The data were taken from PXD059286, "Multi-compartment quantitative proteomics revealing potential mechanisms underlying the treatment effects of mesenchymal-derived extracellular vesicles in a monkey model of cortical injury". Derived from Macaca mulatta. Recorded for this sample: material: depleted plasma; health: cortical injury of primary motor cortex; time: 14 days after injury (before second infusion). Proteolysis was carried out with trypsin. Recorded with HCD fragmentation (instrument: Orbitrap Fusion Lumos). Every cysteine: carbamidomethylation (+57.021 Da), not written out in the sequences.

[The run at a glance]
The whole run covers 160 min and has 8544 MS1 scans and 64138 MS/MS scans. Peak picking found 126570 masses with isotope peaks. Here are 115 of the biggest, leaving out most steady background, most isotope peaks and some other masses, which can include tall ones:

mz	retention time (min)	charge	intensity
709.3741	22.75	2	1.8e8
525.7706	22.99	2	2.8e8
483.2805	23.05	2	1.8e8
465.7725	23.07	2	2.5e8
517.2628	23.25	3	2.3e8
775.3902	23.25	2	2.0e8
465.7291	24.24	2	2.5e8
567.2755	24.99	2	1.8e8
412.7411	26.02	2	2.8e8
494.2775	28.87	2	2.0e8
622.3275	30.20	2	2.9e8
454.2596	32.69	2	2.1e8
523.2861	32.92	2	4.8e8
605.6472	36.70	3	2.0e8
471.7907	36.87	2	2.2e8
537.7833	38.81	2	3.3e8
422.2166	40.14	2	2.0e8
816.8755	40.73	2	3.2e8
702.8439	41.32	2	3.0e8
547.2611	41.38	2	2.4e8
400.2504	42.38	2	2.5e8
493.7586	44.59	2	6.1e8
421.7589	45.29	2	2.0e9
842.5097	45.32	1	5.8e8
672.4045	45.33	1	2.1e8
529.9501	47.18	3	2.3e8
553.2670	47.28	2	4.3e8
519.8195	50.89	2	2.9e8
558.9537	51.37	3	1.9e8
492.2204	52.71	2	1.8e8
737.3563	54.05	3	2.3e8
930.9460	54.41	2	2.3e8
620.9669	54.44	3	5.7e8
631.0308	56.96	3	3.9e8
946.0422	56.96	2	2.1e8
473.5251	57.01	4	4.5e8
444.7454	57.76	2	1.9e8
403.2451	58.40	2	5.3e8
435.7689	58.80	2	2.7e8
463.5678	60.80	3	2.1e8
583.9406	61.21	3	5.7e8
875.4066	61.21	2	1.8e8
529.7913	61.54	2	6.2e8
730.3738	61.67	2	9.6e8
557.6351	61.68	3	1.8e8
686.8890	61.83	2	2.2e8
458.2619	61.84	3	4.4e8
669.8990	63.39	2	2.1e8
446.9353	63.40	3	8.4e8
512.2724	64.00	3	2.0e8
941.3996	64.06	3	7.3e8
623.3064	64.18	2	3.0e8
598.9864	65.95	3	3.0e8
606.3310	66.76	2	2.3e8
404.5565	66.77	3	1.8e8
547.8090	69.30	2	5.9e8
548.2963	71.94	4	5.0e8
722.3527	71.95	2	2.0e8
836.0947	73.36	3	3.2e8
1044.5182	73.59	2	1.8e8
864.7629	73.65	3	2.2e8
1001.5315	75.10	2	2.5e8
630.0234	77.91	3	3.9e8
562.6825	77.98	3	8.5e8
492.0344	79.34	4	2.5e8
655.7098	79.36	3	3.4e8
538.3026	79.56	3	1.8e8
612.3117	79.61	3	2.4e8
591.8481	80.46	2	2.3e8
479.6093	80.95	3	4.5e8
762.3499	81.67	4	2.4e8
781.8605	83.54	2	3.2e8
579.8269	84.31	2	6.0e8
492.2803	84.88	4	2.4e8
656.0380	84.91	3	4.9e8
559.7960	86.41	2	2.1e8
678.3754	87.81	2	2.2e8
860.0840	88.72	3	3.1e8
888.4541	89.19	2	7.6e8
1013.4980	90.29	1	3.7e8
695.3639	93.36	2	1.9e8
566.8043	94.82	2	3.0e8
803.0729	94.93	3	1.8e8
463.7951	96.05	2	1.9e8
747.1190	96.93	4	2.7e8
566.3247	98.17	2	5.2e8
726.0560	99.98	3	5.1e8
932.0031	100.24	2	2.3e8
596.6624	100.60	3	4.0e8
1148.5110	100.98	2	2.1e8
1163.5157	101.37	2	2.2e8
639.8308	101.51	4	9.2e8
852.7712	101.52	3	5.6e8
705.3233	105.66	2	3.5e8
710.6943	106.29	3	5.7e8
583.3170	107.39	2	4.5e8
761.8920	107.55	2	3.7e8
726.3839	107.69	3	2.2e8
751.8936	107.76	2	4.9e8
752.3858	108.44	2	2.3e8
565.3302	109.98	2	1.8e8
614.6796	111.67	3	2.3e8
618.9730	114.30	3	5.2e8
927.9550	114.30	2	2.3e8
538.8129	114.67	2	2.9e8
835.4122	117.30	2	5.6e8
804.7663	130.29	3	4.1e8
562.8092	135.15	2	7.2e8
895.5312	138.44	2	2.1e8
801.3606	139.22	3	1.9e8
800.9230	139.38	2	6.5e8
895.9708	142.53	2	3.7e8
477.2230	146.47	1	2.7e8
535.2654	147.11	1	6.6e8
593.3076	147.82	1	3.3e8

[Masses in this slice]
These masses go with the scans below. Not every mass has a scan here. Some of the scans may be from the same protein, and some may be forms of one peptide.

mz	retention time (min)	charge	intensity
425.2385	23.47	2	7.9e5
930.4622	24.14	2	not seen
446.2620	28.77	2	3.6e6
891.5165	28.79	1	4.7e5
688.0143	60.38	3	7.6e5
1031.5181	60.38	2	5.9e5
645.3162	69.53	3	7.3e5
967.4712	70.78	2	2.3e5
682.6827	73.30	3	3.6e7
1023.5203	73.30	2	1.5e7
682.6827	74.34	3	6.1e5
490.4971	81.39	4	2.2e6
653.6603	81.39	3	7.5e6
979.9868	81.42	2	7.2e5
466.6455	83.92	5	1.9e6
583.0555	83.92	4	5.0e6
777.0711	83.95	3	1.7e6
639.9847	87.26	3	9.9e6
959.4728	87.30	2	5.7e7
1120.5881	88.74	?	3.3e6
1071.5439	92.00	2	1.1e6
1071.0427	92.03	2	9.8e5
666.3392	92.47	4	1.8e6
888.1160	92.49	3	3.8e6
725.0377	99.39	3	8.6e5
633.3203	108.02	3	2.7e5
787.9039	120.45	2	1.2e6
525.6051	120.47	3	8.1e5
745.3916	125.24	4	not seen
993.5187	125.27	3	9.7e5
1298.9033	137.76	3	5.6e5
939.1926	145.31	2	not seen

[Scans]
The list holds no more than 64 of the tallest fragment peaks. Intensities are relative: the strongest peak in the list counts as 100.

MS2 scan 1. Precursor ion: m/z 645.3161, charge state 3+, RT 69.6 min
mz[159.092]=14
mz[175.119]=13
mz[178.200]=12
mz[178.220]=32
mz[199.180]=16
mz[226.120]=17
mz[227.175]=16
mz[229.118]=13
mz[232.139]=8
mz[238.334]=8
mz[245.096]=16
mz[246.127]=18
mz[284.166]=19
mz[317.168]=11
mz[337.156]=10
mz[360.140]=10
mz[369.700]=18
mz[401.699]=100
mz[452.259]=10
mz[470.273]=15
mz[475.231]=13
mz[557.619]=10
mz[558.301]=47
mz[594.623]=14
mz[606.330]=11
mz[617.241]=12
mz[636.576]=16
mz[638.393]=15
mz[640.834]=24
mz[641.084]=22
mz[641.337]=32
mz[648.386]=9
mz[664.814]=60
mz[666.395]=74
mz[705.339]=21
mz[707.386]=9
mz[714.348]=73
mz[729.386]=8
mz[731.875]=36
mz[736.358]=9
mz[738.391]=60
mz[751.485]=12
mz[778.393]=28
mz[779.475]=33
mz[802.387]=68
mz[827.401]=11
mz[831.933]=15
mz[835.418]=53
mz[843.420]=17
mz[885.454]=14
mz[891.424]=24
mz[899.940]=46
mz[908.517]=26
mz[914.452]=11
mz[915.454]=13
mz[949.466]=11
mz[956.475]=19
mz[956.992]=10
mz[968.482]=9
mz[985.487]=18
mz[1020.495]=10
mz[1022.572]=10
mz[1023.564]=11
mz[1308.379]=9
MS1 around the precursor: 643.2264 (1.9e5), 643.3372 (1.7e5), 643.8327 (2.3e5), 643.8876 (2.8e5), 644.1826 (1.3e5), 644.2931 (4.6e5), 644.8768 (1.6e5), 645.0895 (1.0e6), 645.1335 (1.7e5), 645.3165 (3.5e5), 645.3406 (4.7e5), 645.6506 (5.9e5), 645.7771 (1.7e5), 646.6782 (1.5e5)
Suggested sequence: LLETEEQAAFPM[Oxidation]GGATPR 0.90
Ion assignments: y(1) = 175.119, a(2) = 199.180, b(2) = 227.175, ETE internal = 360.140, y(8)-64(2+) = 369.700, y(8)(2+) = 401.699, y(9)(2+) = 475.231, y(6) = 558.301, y(7)-64 = 641.337, y(7) = 705.339, y(8)-64 = 738.391, y(8) = 802.387, b(7) = 843.420, b(8) = 914.452, y(9) = 949.466, b(9) = 985.487, y(10) = 1020.495

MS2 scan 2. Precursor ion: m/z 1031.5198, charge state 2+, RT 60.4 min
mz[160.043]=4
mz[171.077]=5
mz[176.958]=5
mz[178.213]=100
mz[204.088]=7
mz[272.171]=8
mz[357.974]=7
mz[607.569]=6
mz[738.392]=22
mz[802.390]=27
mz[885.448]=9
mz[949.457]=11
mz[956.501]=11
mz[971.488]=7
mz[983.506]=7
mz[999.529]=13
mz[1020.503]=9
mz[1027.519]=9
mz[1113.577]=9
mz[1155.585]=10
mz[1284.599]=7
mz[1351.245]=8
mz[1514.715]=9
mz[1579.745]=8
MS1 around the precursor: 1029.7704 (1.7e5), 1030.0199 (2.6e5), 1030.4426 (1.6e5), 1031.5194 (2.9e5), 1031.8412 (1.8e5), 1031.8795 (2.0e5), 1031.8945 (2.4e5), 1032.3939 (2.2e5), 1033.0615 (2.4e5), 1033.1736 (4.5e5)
Relative to scan 1, the neutral mass is about 128.10 Da heavier. Recurring here: that scan's y(8), y(9) and y(10). Moved by the same mass: that scan's b(9) to 1113.577 (b(10) here).
Suggested sequence: KLLETEEQAAFPM[Oxidation]GGATPR 0.90
Ion assignments: y(2) = 272.171, y(8)-64 = 738.392, y(8) = 802.390, y(9) = 949.457, y(10)-64 = 956.501, b(8) = 971.488, y(10) = 1020.503, b(10) = 1113.577, y(12)-64 = 1155.585, y(15)-64 = 1514.715

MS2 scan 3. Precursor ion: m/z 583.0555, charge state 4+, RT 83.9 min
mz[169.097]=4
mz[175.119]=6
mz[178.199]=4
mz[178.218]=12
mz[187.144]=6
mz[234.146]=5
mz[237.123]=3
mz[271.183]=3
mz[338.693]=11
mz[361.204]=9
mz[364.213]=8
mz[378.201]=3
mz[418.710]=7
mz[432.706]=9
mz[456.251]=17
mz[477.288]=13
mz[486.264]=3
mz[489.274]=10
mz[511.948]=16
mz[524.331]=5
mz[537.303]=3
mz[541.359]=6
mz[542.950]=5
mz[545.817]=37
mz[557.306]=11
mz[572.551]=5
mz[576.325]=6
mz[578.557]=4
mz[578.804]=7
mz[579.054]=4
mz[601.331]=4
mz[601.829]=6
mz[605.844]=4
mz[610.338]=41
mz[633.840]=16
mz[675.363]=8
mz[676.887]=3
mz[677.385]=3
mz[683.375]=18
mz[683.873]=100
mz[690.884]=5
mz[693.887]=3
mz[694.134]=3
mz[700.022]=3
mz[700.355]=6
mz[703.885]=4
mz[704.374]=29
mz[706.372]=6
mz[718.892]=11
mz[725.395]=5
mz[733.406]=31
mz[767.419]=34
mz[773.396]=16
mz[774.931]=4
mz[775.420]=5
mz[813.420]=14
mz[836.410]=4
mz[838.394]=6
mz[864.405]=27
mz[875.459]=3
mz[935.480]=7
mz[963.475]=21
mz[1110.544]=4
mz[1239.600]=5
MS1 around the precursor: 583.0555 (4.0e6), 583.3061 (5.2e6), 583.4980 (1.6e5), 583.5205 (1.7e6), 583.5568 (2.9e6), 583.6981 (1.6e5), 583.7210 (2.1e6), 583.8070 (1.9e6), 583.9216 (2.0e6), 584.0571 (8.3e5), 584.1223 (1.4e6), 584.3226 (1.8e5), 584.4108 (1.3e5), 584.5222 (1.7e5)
Suggested sequence: TIRDAFCVFEHNQGLPLRR 0.99
Ion assignments: y(1) = 175.119, a(2) = 187.144, y(4)(2+) = 271.183, y(9)(3+) = 364.213, b(7)(2+) = 432.706, y(11)(3+) = 456.251, y(8)(2+) = 477.288, b(4) = 486.264, y(12)(3+) = 489.274, y(4)-17 = 524.331, y(9)-17(2+) = 537.303, y(4) = 541.359, y(9)(2+) = 545.817, b(5) = 557.306, p-18(4+) = 578.557, p-17(4+) = 578.804, p-17(4+)+i = 579.054, y(10)-18(2+) = 601.331, y(10)-17(2+) = 601.829, y(10)(2+) = 610.338, y(11)-17(2+) = 675.363, y(11)(2+) = 683.873, b(6) = 704.374, y(12)(2+) = 733.406, y(13)(2+) = 813.420, a(7) = 836.410, b(14)(2+) = 838.394, b(7) = 864.405, a(8) = 935.480, b(8) = 963.475, b(9) = 1110.544

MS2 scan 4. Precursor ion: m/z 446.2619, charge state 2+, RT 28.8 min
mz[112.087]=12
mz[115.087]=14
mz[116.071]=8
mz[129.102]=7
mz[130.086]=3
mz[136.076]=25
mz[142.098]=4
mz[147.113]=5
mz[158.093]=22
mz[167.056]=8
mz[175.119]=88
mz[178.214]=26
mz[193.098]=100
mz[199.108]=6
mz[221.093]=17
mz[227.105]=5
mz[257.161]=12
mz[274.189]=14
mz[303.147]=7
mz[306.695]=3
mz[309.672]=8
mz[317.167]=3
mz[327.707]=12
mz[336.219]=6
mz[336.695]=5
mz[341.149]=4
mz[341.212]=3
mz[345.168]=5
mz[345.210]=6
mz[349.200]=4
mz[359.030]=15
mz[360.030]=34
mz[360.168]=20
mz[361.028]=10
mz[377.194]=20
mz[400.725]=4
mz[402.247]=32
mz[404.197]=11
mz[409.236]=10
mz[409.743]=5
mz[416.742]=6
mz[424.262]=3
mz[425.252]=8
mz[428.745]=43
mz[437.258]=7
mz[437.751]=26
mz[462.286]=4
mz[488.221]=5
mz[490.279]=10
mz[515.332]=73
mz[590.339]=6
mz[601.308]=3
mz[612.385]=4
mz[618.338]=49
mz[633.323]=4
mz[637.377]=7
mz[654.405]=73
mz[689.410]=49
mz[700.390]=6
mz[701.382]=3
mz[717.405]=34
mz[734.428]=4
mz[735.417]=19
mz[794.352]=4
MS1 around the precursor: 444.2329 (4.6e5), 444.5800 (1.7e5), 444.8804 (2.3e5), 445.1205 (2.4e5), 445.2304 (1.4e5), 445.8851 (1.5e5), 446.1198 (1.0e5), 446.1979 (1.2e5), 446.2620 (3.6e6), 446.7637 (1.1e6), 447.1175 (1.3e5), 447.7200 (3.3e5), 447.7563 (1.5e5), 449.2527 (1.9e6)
Suggested sequence: GYRIQVR 0.90
Ion assignments: imm. R-17 = 112.087, imm. Y = 136.076, y(1)-17 = 158.093, y(1) = 175.119, a(2) = 193.098, b(2) = 221.093, y(2)-17 = 257.161, y(2) = 274.189, b(5)(2+) = 309.672, y(5)-17(2+) = 327.707, y(5)(2+) = 336.219, a(3) = 349.200, b(3)-17 = 360.168, b(3) = 377.194, y(3) = 402.247, y(6)-17(2+) = 409.236, p-18(2+) = 437.258, p-17(2+) = 437.751, a(4) = 462.286, b(4) = 490.279, y(4) = 515.332, a(5) = 590.339, b(5)-17 = 601.308, b(5) = 618.338, y(5)-17 = 654.405, a(6) = 689.410, b(6) = 717.405

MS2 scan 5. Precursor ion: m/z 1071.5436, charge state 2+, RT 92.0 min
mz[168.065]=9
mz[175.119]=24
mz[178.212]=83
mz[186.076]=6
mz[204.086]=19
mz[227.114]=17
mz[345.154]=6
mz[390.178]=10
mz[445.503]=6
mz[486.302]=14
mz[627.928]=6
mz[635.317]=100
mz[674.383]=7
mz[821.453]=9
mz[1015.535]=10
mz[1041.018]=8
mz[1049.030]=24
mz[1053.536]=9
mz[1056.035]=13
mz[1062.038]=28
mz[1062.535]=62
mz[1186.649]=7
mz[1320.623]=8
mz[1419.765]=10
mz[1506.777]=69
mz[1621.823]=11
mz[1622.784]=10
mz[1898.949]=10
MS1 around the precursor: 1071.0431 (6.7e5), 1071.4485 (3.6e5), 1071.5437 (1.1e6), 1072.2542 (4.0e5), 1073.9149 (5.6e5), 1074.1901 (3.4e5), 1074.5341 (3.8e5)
Suggested sequence: SRYIDSSFGLGHFSTPLTR picked at isotope +1 0.90
Ion assignments: y(1) = 175.119, b(2)-17 = 227.114, b(3)-17 = 390.178, y(4) = 486.302, b(5) = 635.317, y(6) = 674.383, y(7) = 821.453, y(9) = 1015.535, p-18(2+) = 1062.038, p-17(2+) = 1062.535, b(12) = 1320.623, y(13) = 1419.765, y(14) = 1506.777, y(15) = 1621.823

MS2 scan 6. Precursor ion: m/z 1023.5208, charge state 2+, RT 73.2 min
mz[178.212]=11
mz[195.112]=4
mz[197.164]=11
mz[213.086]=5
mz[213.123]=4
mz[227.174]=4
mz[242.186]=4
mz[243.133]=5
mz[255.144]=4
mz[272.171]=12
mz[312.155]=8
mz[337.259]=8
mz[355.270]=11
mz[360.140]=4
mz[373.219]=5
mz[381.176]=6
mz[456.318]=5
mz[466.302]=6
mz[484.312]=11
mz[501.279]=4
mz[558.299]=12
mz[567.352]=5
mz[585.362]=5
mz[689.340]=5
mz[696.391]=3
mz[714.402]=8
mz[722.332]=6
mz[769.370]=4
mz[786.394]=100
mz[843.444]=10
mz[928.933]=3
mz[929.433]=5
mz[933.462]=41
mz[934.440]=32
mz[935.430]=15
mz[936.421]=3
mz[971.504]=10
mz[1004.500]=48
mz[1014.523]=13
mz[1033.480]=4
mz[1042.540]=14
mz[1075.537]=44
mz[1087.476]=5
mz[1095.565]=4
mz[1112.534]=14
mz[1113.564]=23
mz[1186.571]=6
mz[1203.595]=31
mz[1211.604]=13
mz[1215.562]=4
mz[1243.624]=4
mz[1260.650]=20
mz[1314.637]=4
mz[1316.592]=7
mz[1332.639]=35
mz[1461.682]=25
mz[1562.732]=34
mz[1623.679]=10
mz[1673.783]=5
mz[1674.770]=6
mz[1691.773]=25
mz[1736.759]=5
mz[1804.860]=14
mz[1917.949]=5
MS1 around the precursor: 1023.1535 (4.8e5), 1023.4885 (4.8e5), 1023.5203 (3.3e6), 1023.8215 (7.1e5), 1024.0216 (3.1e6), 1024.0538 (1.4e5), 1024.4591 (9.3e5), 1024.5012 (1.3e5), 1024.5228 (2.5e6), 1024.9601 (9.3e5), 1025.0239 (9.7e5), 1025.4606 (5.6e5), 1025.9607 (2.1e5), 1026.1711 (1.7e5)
Compared with scan 2, the neutral mass is about 16.00 Da lighter. Shared peaks include scan 2's b(8) and y(2). Shifted by that mass: that scan's y(8) to 786.394, y(9) to 933.462, y(10) to 1004.500.
Suggested sequence: KLLETEEQAAFPMGGATPR 0.99
Ion assignments: LL internal = 227.174, b(2) = 242.186, LE internal = 243.133, y(2)-17 = 255.144, y(2) = 272.171, b(3)-18 = 337.259, b(3) = 355.270, ETE internal = 360.140, y(3) = 373.219, a(4) = 456.318, b(4)-18 = 466.302, b(4) = 484.312, y(5) = 501.279, y(6) = 558.299, b(5)-18 = 567.352, b(5) = 585.362, y(7) = 689.340, b(6)-18 = 696.391, b(6) = 714.402, y(14)-18(2+) = 722.332, y(8)-17 = 769.370, y(8) = 786.394, b(7) = 843.444, y(9) = 933.462, b(8) = 971.504, y(10) = 1004.500, p-18(2+) = 1014.523, b(9) = 1042.540, y(11) = 1075.537, b(10)-18 = 1095.565, y(12)-17 = 1186.571, y(12) = 1203.595, b(11)-17 = 1243.624, b(11) = 1260.650, y(13)-18 = 1314.637, y(13) = 1332.639, y(14) = 1461.682, y(15) = 1562.732, y(16) = 1691.773, y(17) = 1804.860, y(18) = 1917.949

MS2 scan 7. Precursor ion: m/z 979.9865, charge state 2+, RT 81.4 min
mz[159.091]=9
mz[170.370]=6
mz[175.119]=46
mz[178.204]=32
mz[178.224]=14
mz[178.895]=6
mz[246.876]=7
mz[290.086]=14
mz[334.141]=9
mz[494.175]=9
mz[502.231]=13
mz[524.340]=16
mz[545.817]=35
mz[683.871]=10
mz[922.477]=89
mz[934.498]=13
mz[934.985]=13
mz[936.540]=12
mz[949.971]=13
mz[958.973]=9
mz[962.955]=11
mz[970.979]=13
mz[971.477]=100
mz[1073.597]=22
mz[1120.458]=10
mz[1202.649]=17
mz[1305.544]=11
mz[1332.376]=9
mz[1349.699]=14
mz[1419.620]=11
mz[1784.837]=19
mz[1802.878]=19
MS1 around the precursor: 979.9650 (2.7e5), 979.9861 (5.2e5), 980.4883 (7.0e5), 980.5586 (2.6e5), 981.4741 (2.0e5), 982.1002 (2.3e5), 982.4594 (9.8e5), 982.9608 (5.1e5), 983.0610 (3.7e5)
Relative to scan 3, this peptide measures about 370.23 Da lighter. The peaks in common include scan 3's y(1), y(9)(2+) and y(11)(2+). Moved by the same mass: scan 3's b(6) to 334.141 (b(3) here), b(7) to 494.175 (b(4) here).
Suggested sequence: DAFCVFEHNQGLPLRR 0.99
Ion assignments: y(1) = 175.119, b(3) = 334.141, b(4) = 494.175, y(4)-17 = 524.340, y(9)(2+) = 545.817, y(11)(2+) = 683.871, y(15)(2+) = 922.477, y(8)-17 = 936.540, p-18(2+) = 970.979, p-17(2+) = 971.477, y(9)-17 = 1073.597, b(9) = 1120.458, y(10)-17 = 1202.649, b(11) = 1305.544, y(11)-17 = 1349.699, b(15) = 1784.837

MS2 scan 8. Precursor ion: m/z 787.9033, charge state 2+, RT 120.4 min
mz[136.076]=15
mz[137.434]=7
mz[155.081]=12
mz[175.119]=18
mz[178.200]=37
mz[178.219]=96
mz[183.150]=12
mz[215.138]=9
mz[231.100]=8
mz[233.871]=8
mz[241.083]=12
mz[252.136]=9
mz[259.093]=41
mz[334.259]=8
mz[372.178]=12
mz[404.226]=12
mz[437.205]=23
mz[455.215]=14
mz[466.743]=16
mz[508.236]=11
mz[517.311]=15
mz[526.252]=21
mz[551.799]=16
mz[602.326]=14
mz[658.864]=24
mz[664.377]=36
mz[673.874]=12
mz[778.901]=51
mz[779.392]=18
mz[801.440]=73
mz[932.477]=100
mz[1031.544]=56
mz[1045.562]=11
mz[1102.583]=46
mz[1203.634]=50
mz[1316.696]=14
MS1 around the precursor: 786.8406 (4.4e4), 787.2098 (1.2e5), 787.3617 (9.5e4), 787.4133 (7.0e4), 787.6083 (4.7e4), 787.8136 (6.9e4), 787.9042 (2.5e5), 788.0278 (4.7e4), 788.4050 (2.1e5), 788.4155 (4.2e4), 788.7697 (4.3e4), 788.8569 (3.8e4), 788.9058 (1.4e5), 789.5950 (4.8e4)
Suggested sequence: EELTAVMHFLTQR 0.99
Ion assignments: y(1) = 175.119, LT internal = 215.138, a(2) = 231.100, b(2)-18 = 241.083, b(2) = 259.093, b(3) = 372.178, y(3) = 404.226, b(4)-18 = 455.215, y(7)(2+) = 466.743, y(4) = 517.311, b(5)-18 = 526.252, y(9)(2+) = 551.799, y(10)(2+) = 602.326, y(11)(2+) = 658.864, y(5) = 664.377, p-18(2+) = 778.901, p-17(2+) = 779.392, y(6) = 801.440, y(7) = 932.477, y(8) = 1031.544, y(9) = 1102.583, y(10) = 1203.634

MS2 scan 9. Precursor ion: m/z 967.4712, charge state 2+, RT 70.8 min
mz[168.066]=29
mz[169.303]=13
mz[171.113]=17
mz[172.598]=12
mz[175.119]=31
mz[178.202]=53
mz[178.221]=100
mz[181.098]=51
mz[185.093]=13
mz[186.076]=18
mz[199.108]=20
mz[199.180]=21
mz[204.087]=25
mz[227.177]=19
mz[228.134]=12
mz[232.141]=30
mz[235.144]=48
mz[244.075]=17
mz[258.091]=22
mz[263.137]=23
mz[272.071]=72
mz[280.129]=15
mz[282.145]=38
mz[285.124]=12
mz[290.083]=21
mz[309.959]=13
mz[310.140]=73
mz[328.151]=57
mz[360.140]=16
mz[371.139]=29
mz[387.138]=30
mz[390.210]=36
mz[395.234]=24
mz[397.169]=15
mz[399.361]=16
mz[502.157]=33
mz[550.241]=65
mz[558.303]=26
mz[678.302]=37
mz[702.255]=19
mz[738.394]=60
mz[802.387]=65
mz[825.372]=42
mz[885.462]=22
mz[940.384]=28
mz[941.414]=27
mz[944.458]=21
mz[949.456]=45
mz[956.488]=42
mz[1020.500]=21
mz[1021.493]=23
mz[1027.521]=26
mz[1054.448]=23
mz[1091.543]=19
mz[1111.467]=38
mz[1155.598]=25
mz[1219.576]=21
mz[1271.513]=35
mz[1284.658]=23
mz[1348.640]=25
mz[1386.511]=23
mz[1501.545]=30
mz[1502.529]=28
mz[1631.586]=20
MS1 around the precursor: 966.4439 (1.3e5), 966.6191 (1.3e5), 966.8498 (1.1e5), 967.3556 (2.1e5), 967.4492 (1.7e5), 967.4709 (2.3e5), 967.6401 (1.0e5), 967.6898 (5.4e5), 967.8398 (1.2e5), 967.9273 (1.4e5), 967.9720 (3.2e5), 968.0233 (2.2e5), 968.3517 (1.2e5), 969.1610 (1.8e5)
The same neutral mass as scan 1, in a different charge state. The peaks in common include that scan's b(2), y(1), y(6), y(8), y(9) and y(10).
Suggested sequence: LLETEEQAAFPM[Oxidation]GGATPR 0.90
Ion assignments: y(1) = 175.119, a(2) = 199.180, b(2) = 227.177, y(6) = 558.303, y(8)-64 = 738.394, y(8) = 802.387, y(9)-64 = 885.462, y(9) = 949.456, y(10) = 1020.500, y(11) = 1091.543, y(12)-64 = 1155.598, y(12) = 1219.576, y(13) = 1348.640

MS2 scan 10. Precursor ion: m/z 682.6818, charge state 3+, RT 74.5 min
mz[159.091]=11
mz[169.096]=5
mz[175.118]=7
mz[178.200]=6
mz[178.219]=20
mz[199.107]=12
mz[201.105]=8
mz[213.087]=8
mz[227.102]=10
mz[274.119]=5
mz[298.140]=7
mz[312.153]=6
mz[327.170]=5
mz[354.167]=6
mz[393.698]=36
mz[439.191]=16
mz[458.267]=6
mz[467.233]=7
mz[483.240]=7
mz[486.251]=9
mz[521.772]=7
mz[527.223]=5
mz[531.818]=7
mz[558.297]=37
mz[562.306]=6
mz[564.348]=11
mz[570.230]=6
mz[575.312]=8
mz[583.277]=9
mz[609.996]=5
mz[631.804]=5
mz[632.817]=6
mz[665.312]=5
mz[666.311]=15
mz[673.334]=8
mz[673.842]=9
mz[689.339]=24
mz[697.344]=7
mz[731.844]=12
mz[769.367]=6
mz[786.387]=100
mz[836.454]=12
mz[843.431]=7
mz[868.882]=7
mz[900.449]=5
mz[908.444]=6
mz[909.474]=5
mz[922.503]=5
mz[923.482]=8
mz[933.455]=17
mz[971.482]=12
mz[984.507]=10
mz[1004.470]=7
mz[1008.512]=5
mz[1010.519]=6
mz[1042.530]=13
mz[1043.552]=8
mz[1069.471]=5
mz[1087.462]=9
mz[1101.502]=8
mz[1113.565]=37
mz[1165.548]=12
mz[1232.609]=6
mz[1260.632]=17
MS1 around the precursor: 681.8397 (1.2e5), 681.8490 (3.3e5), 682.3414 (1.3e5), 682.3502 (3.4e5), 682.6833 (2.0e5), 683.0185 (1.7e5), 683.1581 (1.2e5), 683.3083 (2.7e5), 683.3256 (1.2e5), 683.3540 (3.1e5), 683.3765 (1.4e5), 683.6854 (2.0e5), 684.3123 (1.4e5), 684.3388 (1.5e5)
The same neutral mass as scan 6, in a different charge state. The peaks in common include that scan's b(7), b(8), b(9), b(11), y(6), y(7), y(8) and y(9).
Suggested sequence: KLLETEEQAAFPMGGATPR 0.90
Ion assignments: y(1) = 175.118, TP internal = 199.107, y(8)(2+) = 393.698, y(9)(2+) = 467.233, b(8)(2+) = 486.251, b(9)(2+) = 521.772, y(6) = 558.297, y(7) = 689.339, y(8)-17 = 769.367, y(8) = 786.387, b(7) = 843.431, y(9) = 933.455, b(8) = 971.482, b(9) = 1042.530, b(10) = 1113.565, b(11) = 1260.632

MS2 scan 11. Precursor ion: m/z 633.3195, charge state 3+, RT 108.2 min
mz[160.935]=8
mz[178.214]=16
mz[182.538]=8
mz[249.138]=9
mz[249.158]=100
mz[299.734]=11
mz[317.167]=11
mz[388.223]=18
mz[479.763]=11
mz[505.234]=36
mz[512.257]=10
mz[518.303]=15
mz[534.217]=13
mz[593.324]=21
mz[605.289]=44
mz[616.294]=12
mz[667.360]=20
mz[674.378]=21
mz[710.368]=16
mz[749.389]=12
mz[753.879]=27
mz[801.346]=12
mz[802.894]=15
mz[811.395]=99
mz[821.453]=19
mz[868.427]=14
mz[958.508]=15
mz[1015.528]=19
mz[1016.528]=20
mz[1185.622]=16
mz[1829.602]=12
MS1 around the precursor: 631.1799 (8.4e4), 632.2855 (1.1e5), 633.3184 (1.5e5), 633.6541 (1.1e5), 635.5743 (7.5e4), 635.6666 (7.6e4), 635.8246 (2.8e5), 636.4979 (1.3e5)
Suggested sequence: YIDSSFGLGHFSTPLTR 0.99
Ion assignments: a(2) = 249.158, y(8)(2+) = 479.763, y(11)(2+) = 593.324, y(6) = 674.378, y(13)(2+) = 710.368, y(14)(2+) = 753.879, b(15)-18(2+) = 802.894, y(15)(2+) = 811.395, y(7) = 821.453, y(8) = 958.508, y(9) = 1015.528, y(9)+i = 1016.528, y(11) = 1185.622

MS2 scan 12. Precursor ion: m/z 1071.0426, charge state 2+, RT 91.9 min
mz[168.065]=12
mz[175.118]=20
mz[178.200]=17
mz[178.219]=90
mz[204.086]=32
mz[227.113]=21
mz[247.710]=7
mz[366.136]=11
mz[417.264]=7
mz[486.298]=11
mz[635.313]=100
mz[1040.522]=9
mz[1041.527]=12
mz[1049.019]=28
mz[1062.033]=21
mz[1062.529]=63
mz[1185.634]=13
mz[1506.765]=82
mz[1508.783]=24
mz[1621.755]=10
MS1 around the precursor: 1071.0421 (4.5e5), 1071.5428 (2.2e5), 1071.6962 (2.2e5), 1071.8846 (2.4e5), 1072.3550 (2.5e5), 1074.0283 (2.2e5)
Suggested sequence: SRYIDSSFGLGHFSTPLTR 0.60 / anything else 0.40
Ion assignments: y(1) = 175.118, b(2)-17 = 227.113, y(4) = 486.298, b(5) = 635.313, p-18(2+) = 1062.033, p-17(2+) = 1062.529, y(11) = 1185.634, y(14) = 1506.765

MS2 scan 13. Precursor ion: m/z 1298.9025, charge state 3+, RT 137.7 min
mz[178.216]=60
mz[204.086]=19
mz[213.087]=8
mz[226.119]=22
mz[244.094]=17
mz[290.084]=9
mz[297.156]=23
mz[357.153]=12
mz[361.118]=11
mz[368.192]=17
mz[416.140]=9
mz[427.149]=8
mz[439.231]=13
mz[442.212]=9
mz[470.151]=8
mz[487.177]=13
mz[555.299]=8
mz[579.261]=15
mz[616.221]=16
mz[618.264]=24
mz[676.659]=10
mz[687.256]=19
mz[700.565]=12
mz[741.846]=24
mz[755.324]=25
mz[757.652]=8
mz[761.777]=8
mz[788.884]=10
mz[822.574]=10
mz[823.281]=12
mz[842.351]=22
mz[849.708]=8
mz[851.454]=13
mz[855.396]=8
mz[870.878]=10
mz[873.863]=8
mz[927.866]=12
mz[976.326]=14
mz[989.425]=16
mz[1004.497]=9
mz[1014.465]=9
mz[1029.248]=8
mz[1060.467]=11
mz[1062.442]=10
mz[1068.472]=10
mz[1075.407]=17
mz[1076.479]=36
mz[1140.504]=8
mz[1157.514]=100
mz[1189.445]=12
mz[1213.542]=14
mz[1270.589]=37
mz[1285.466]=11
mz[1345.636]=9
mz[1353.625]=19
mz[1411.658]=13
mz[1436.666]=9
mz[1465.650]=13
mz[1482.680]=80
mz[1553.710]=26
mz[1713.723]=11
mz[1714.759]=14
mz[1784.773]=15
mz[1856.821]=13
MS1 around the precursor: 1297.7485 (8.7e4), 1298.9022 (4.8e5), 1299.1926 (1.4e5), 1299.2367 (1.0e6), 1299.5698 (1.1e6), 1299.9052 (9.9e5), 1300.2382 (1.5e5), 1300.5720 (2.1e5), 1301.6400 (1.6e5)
Suggested sequence: GDQDAEACEVNPLACLPQAAACAPDLPAFSHGGFSHN 0.99
Ion assignments: PD internal = 213.087, PQ internal = 226.119, DQ internal = 244.094, PQA internal = 297.156, y(3) = 357.153, EAC internal = 361.118, PQAA internal = 368.192, b(4) = 416.140, PQAAA internal = 439.231, PLAC internal = 442.212, b(5)-17 = 470.151, b(5) = 487.177, PLACL internal = 555.299, y(11)(2+) = 579.261, b(6) = 616.221, y(6) = 618.264, b(7) = 687.256, y(14)(2+) = 741.846, y(7) = 755.324, y(8) = 842.351, b(9) = 976.326, y(9) = 989.425, y(10) = 1060.467, b(10) = 1075.407, y(21)(2+) = 1076.479, y(11)-17 = 1140.504, y(11) = 1157.514, b(11) = 1189.445, y(12) = 1270.589, y(26)(2+) = 1353.625, y(14)-17 = 1465.650, y(14) = 1482.680, y(15) = 1553.710, y(16) = 1713.723, y(17) = 1784.773

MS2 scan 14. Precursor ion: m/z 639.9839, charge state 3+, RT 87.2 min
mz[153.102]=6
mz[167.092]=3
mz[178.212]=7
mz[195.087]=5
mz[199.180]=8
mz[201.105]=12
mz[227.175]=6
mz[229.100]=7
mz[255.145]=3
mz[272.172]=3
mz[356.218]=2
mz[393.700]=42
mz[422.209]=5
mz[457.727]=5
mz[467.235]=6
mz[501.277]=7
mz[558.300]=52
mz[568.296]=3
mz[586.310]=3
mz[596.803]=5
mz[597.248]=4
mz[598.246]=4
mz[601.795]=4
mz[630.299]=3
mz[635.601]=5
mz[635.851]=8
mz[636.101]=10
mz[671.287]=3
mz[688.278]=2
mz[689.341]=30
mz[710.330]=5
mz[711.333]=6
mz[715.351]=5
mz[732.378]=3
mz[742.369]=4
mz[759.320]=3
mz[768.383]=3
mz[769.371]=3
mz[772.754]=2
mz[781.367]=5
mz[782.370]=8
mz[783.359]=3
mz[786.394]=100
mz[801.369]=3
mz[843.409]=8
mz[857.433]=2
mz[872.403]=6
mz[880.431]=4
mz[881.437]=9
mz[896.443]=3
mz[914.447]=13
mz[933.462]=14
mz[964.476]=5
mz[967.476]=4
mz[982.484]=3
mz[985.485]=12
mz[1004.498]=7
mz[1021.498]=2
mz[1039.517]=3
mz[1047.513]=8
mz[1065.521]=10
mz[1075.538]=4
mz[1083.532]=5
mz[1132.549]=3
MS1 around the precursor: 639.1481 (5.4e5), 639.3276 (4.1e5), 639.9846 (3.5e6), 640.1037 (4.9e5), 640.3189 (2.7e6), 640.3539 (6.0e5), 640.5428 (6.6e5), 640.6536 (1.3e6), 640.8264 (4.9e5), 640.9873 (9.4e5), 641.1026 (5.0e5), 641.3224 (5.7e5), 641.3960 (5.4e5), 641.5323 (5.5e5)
Against scan 1, the neutral mass is about 16.00 Da lighter. The peaks in common include scan 1's b(2), b(7), b(8), b(9) and y(6). Moved by the same mass, divided by the ion's charge: that scan's y(7) to 689.341, y(8) to 786.394, y(8)(2+) to 393.700, y(9) to 933.462, y(9)(2+) to 467.235.
Suggested sequence: LLETEEQAAFPMGGATPR 0.99
Ion assignments: a(2) = 199.180, PM-28 internal = 201.105, b(2) = 227.175, PM internal = 229.100, y(2)-17 = 255.145, y(2) = 272.172, b(3) = 356.218, y(8)(2+) = 393.700, y(9)(2+) = 467.235, y(5) = 501.277, y(6) = 558.300, b(5)-18 = 568.296, b(5) = 586.310, y(7) = 689.341, b(6) = 715.351, y(8)-18 = 768.383, y(8)-17 = 769.371, y(8) = 786.394, b(7) = 843.409, b(8)-18 = 896.443, b(8) = 914.447, y(9) = 933.462, b(9)-18 = 967.476, b(9) = 985.485, y(10) = 1004.498, y(11) = 1075.538, b(10) = 1132.549

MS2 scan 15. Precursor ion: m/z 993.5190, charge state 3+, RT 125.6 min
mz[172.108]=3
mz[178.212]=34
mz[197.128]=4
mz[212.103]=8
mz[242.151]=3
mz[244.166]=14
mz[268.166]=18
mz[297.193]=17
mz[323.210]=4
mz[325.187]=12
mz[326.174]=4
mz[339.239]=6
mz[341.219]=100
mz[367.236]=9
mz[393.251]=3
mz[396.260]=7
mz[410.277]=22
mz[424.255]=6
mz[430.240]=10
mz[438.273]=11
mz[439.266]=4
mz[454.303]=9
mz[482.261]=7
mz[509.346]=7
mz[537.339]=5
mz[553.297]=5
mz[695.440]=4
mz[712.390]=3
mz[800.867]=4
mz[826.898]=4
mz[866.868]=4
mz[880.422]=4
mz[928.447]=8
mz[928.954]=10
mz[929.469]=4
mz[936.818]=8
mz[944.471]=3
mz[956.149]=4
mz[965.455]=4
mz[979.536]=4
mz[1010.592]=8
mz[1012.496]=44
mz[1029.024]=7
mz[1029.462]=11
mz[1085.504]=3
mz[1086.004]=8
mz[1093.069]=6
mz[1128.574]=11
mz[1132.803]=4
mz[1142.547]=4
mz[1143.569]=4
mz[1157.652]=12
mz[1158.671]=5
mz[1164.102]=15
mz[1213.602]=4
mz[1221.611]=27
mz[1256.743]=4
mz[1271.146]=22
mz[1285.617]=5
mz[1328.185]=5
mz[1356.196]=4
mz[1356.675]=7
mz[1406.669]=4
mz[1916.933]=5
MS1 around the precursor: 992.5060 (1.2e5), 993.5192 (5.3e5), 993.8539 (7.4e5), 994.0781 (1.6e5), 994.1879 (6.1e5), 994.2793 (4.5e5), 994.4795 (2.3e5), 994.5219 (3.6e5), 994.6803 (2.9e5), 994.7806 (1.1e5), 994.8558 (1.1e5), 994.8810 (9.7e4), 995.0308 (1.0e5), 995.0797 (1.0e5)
Suggested sequence: LGPGLVDAAQARPSDNCVFSVELQLPPK 0.99
Ion assignments: GPG internal = 212.103, LQ internal = 242.151, y(2) = 244.166, b(3) = 268.166, a(4) = 297.193, y(3)-18 = 323.210, b(4) = 325.187, y(3) = 341.219, PGLV internal = 367.236, a(5) = 410.277, b(5) = 438.273, y(4) = 454.303, PGLVD internal = 482.261, a(6) = 509.346, b(6) = 537.339, PGLVDA internal = 553.297, y(6) = 695.440, y(26)(3+) = 936.818, y(9) = 1010.592, y(18)(2+) = 1029.024, y(19)(2+) = 1093.069, y(20)(2+) = 1128.574, b(22)(2+) = 1142.547, y(10) = 1157.652, y(21)(2+) = 1164.102, y(22)(2+) = 1221.611, y(11) = 1256.743, y(23)(2+) = 1271.146, y(25)(2+) = 1356.196

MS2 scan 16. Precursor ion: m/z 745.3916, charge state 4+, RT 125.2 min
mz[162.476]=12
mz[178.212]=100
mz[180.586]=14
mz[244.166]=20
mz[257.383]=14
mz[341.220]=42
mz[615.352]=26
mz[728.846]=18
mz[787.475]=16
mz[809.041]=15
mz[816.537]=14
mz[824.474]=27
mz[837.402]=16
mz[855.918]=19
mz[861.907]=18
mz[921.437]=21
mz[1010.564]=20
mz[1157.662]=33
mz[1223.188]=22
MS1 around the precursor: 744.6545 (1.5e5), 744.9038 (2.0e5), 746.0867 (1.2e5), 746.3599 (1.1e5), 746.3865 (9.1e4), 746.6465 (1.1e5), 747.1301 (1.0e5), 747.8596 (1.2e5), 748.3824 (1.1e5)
The same neutral mass as scan 15, at another charge and at about the same time. Shared peaks include that scan's y(2), y(3) and y(10).
Suggested sequence: LGPGLVDAAQARPSDNCVFSVELQLPPK 0.60 / anything else 0.40
Ion assignments: y(2) = 244.166, y(3) = 341.220, y(7) = 824.474, b(17)(2+) = 861.907, y(10) = 1157.662

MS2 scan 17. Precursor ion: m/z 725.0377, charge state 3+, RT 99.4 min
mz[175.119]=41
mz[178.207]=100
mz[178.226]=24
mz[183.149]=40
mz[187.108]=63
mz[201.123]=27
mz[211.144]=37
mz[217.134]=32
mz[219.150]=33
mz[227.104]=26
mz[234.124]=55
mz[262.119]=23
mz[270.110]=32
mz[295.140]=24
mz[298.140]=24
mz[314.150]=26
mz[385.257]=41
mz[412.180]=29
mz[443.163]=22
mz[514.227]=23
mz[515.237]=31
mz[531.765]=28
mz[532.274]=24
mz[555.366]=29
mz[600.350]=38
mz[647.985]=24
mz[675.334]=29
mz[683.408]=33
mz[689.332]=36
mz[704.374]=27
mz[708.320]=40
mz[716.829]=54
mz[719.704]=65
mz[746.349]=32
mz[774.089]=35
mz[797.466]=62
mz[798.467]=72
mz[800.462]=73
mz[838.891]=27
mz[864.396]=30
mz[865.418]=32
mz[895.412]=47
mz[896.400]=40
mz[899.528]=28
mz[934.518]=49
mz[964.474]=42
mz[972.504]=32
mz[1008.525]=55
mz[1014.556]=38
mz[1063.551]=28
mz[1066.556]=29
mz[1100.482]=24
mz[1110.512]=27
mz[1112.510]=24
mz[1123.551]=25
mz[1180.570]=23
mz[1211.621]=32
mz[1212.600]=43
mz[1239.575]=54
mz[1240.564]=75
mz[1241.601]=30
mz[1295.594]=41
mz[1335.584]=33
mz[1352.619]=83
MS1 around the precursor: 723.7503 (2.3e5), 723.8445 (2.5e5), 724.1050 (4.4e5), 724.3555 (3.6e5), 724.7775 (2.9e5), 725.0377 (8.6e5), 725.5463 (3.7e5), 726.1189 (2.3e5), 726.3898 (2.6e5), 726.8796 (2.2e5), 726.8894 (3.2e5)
Relative to scan 3, this peptide measures about 156.10 Da lighter. Shared peaks include scan 3's b(6), b(7) and y(1). Shifted by that mass: that scan's y(4) to 385.257 (y(3) here).
Suggested sequence: TIRDAFCVFEHNQGLPLR 0.99
Ion assignments: y(1) = 175.119, y(3) = 385.257, y(5) = 555.366, y(6) = 683.408, b(6) = 704.374, y(7) = 797.466, b(7) = 864.396, y(8) = 934.518, y(9) = 1063.551, b(10) = 1239.575

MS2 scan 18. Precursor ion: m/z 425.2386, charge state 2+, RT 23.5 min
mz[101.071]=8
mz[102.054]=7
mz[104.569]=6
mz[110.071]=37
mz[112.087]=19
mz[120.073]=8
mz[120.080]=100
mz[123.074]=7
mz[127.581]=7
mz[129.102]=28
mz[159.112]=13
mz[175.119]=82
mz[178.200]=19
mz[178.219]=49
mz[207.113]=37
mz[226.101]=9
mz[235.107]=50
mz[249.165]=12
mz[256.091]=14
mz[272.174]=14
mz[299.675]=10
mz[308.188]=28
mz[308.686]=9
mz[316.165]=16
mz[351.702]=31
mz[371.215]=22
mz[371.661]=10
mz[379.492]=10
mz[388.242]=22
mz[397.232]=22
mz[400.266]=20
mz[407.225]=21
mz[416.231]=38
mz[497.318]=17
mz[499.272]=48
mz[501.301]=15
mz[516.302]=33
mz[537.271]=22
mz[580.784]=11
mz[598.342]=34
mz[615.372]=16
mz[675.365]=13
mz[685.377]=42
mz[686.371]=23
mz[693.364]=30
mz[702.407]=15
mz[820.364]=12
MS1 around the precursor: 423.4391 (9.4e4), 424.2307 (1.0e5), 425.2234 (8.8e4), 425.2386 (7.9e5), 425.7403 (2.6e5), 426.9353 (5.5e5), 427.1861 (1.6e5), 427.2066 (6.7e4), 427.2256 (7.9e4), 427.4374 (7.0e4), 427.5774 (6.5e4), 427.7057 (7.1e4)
Suggested sequence: FSVQGRR 0.98
Ion assignments: imm. Q = 101.071, imm. R-17 = 112.087, imm. F = 120.080, y(1) = 175.119, a(2) = 207.113, b(2) = 235.107, y(5)-17(2+) = 299.675, y(5)(2+) = 308.188, b(3)-18 = 316.165, y(6)(2+) = 351.702, y(3)-17 = 371.215, y(3) = 388.242, p-18(2+) = 416.231, y(4)-17 = 499.272, y(4) = 516.302, y(5)-17 = 598.342, y(5) = 615.372, b(6) = 675.365, y(6)-17 = 685.377, y(6) = 702.407

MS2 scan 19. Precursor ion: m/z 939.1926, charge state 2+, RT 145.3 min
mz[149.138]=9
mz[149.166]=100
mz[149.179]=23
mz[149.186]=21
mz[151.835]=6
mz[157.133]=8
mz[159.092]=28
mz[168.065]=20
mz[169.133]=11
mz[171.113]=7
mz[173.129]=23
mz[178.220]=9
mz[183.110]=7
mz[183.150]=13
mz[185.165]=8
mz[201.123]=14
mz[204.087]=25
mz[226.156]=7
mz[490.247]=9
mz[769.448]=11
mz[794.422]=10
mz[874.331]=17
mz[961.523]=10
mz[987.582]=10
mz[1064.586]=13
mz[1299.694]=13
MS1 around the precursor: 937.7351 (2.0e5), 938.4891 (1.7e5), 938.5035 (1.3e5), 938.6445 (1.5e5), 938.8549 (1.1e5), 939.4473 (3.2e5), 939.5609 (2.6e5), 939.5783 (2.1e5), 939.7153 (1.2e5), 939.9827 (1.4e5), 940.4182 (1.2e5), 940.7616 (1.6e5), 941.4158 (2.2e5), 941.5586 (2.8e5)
Suggested sequence: unknown

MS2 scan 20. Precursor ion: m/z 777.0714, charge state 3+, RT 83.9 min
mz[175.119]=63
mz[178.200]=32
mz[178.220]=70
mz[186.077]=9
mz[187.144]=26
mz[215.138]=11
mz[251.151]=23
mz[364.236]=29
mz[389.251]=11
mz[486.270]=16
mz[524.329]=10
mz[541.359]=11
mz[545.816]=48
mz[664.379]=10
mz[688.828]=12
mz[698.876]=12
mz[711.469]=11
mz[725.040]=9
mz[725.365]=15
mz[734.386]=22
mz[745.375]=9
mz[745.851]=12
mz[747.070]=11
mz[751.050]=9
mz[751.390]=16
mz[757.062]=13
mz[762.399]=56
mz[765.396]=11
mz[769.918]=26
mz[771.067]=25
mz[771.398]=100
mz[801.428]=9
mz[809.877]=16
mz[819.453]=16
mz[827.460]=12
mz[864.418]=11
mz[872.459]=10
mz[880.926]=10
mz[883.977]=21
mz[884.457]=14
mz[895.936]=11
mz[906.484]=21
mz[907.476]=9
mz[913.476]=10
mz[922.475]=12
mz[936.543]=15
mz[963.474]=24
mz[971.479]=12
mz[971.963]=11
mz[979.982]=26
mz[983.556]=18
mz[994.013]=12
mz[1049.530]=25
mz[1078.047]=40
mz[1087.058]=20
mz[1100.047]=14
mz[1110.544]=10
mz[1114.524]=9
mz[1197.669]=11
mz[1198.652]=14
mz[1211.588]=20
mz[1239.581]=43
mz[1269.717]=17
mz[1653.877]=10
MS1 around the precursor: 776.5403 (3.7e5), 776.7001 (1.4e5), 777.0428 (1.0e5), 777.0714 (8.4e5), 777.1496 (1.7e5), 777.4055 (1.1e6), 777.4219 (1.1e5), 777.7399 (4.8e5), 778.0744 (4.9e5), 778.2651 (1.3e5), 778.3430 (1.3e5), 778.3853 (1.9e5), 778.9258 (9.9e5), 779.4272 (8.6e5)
The same neutral mass as scan 3, in a different charge state and at about the same time. Recurring here: scan 3's b(4), b(7), b(8), b(9), y(1), y(4) and y(9)(2+).
Suggested sequence: TIRDAFCVFEHNQGLPLRR 0.99
Ion assignments: y(1) = 175.119, a(2) = 187.144, b(2) = 215.138, b(4) = 486.270, y(4)-17 = 524.329, y(4) = 541.359, y(9)(2+) = 545.816, b(11)(2+) = 688.828, y(6) = 711.469, b(12)(2+) = 745.851, p-18(3+) = 771.067, p-17(3+) = 771.398, b(13)(2+) = 809.877, b(7) = 864.418, y(15)-18(2+) = 913.476, y(15)(2+) = 922.475, y(8)-17 = 936.543, b(8) = 963.474, y(16)-17(2+) = 971.479, y(16)(2+) = 979.982, y(17)-17(2+) = 1049.530, b(18)(2+) = 1078.047, b(9) = 1110.544, a(10) = 1211.588, b(10) = 1239.581

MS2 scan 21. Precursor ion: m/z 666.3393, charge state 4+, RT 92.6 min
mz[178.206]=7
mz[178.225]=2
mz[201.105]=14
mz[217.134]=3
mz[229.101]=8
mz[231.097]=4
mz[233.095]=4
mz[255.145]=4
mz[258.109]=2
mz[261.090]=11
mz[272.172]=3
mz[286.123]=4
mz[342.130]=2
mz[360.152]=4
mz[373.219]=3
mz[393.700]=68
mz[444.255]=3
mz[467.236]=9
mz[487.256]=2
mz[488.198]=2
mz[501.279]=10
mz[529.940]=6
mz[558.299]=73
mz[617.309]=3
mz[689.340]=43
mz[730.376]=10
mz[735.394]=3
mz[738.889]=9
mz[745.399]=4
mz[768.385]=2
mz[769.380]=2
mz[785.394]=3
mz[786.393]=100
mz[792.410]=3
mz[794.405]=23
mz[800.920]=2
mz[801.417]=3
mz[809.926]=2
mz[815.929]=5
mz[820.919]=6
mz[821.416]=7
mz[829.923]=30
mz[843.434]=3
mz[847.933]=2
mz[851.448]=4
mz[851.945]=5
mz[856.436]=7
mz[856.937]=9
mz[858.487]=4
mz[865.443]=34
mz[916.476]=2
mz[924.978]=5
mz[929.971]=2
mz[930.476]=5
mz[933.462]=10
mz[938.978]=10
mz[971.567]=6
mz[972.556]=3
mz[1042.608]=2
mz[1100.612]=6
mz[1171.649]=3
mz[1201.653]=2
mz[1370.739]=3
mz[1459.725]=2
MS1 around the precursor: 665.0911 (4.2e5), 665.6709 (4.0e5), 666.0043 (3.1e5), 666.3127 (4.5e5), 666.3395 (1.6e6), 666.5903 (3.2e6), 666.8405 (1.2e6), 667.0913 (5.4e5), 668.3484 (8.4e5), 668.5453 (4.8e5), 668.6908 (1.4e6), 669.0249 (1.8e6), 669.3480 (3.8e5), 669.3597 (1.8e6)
Relative to scan 6, the neutral mass is about 616.30 Da heavier. Shared peaks include scan 6's y(2), y(3), y(5), y(6), y(7), y(8) and y(9). Moved by the same mass: that scan's b(2) to 858.487 (b(7) here), b(3) to 971.567 (b(8) here), b(4) to 1100.612 (b(9) here), b(5) to 1201.653 (b(10) here).
Suggested sequence: MEVTRKLLETEEQAAFPMGGATPR 0.99
Ion assignments: PM-28 internal = 201.105, PM internal = 229.101, ET internal = 231.097, a(2) = 233.095, y(2)-17 = 255.145, EQ internal = 258.109, b(2) = 261.090, y(2) = 272.172, PMG internal = 286.123, y(3) = 373.219, y(8)(2+) = 393.700, y(4) = 444.255, y(9)(2+) = 467.236, b(12)(3+) = 487.256, TEEQ internal = 488.198, y(5) = 501.279, b(13)(3+) = 529.940, y(6) = 558.299, b(5) = 617.309, y(7) = 689.340, b(12)(2+) = 730.376, b(6) = 745.399, b(13)-18(2+) = 785.394, y(8) = 786.393, b(13)(2+) = 794.405, y(22)(3+) = 801.417, b(14)-18(2+) = 820.919, b(14)-17(2+) = 821.416, b(14)(2+) = 829.923, b(15)-18(2+) = 856.436, b(15)-17(2+) = 856.937, b(7) = 858.487, b(15)(2+) = 865.443, b(16)-18(2+) = 929.971, b(16)-18(2+)+i = 930.476, y(9) = 933.462, b(16)(2+) = 938.978, b(8) = 971.567, b(9) = 1100.612, b(10) = 1201.653

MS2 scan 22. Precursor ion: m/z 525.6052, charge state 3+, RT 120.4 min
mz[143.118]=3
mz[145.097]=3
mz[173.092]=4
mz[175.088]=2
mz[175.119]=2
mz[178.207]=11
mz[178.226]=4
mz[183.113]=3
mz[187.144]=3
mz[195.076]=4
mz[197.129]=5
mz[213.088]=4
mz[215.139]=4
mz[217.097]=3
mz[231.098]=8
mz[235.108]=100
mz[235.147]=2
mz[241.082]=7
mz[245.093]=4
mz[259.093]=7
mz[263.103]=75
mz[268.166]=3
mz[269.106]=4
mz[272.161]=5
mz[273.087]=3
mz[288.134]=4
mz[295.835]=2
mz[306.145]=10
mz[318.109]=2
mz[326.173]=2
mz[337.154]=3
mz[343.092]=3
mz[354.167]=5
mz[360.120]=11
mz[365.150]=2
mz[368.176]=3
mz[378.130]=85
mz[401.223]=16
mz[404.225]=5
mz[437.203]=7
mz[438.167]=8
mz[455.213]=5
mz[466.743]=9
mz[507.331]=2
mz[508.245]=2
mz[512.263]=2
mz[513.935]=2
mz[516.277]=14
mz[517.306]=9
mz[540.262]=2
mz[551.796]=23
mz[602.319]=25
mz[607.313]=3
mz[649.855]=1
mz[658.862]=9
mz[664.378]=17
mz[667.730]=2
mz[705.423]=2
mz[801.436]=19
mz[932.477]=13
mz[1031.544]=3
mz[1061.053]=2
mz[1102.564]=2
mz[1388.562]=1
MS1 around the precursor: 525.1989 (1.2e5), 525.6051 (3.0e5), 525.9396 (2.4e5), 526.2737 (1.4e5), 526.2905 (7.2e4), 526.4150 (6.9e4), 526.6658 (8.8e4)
The same neutral mass as scan 8, in a different charge state and at about the same time. Recurring here: that scan's y(5), y(6), y(7), y(7)(2+), y(8), y(9)(2+), y(10)(2+) and y(11)(2+).
Suggested sequence: EELTAVMHFLTQR 0.99
Ion assignments: y(1) = 175.119, a(2) = 231.098, b(2)-18 = 241.082, b(2) = 259.093, TAV internal = 272.161, b(3)-18 = 354.167, VMH internal = 368.176, y(6)(2+) = 401.223, y(3) = 404.225, b(4)-18 = 455.213, y(7)(2+) = 466.743, y(8)(2+) = 516.277, y(4) = 517.306, y(9)(2+) = 551.796, y(10)(2+) = 602.319, y(11)-18(2+) = 649.855, y(11)(2+) = 658.862, y(5) = 664.378, y(6) = 801.436, y(7) = 932.477, y(8) = 1031.544

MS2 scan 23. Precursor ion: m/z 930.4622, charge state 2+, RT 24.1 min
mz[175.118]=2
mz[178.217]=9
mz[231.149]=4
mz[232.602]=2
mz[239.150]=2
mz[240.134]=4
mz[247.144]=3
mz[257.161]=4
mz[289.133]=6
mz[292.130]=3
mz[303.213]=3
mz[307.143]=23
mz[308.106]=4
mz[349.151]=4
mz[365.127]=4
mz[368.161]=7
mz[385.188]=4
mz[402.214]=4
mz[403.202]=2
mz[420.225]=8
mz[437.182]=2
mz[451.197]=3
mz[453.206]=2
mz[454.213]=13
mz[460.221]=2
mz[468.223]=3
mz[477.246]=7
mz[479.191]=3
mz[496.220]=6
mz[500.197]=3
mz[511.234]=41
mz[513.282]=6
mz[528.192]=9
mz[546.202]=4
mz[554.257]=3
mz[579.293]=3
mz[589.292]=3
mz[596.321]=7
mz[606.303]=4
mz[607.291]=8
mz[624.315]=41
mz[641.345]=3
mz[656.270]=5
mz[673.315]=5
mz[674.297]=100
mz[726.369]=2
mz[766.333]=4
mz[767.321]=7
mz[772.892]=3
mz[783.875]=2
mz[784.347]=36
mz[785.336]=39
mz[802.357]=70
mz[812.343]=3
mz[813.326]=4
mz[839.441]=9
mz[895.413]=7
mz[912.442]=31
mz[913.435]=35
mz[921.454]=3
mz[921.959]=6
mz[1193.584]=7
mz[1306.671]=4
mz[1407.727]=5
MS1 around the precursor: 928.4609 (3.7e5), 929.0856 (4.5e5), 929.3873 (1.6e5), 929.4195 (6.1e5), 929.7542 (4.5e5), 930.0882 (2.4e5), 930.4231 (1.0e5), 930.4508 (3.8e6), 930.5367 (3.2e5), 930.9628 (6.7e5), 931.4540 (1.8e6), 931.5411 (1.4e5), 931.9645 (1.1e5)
Suggested sequence: VSEHTLGTAHTHSAHFK 0.90
Ion assignments: b(4) = 453.206, b(5) = 554.257, y(6) = 726.369, y(14)(2+) = 772.892, b(15)(2+) = 783.875, p-18(2+) = 921.454, p-18(2+)+i = 921.959, y(11) = 1193.584, y(12) = 1306.671, y(13) = 1407.727

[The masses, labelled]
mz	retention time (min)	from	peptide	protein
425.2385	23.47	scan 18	FSVQGRR	AOC3
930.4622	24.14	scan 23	VSEHTLGTAHTHSAHFK	AOC3
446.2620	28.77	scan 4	GYRIQVR	AOC3
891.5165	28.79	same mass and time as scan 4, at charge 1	GYRIQVR	AOC3
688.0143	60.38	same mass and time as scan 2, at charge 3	KLLETEEQAAFPM[Oxidation]GGATPR	AOC3
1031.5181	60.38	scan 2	KLLETEEQAAFPM[Oxidation]GGATPR	AOC3
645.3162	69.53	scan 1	LLETEEQAAFPM[Oxidation]GGATPR	AOC3
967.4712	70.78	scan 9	LLETEEQAAFPM[Oxidation]GGATPR	AOC3
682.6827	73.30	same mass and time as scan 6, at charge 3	KLLETEEQAAFPMGGATPR	AOC3
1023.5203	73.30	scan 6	KLLETEEQAAFPMGGATPR	AOC3
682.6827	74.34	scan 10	KLLETEEQAAFPMGGATPR	AOC3
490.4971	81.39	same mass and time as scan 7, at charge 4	DAFCVFEHNQGLPLRR	AOC3
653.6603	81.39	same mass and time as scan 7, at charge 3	DAFCVFEHNQGLPLRR	AOC3
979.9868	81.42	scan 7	DAFCVFEHNQGLPLRR	AOC3
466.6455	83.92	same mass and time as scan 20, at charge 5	TIRDAFCVFEHNQGLPLRR	AOC3
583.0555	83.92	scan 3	TIRDAFCVFEHNQGLPLRR	AOC3
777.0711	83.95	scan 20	TIRDAFCVFEHNQGLPLRR	AOC3
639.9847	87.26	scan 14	LLETEEQAAFPMGGATPR	AOC3
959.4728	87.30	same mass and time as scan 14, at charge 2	LLETEEQAAFPMGGATPR	AOC3
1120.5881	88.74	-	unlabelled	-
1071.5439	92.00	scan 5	SRYIDSSFGLGHFSTPLTR picked at isotope +1	AOC3
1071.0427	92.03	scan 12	SRYIDSSFGLGHFSTPLTR (uncertain)	AOC3, if the peptide is right
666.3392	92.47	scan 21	MEVTRKLLETEEQAAFPMGGATPR	AOC3
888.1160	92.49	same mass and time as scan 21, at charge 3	MEVTRKLLETEEQAAFPMGGATPR	AOC3
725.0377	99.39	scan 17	TIRDAFCVFEHNQGLPLR	AOC3
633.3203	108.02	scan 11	YIDSSFGLGHFSTPLTR	AOC3
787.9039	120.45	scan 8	EELTAVMHFLTQR	AOC3
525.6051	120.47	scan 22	EELTAVMHFLTQR	AOC3
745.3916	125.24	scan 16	LGPGLVDAAQARPSDNCVFSVELQLPPK (uncertain)	AOC3, if the peptide is right
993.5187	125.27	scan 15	LGPGLVDAAQARPSDNCVFSVELQLPPK	AOC3
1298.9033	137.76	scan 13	GDQDAEACEVNPLACLPQAAACAPDLPAFSHGGFSHN	a variant or close relative of AOC3
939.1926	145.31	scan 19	unlabelled	-

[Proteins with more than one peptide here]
- Scans 1, 2, 3, 4, 5, 6, 7, 8, 9, 10, 11, 13, 14, 15, 17, 18, 20, 21, 22 and 23: 14 peptides of Amine oxidase (AOC3, A0A1D5RHN2) or of its close relatives. Scans 12 and 16 may belong here too.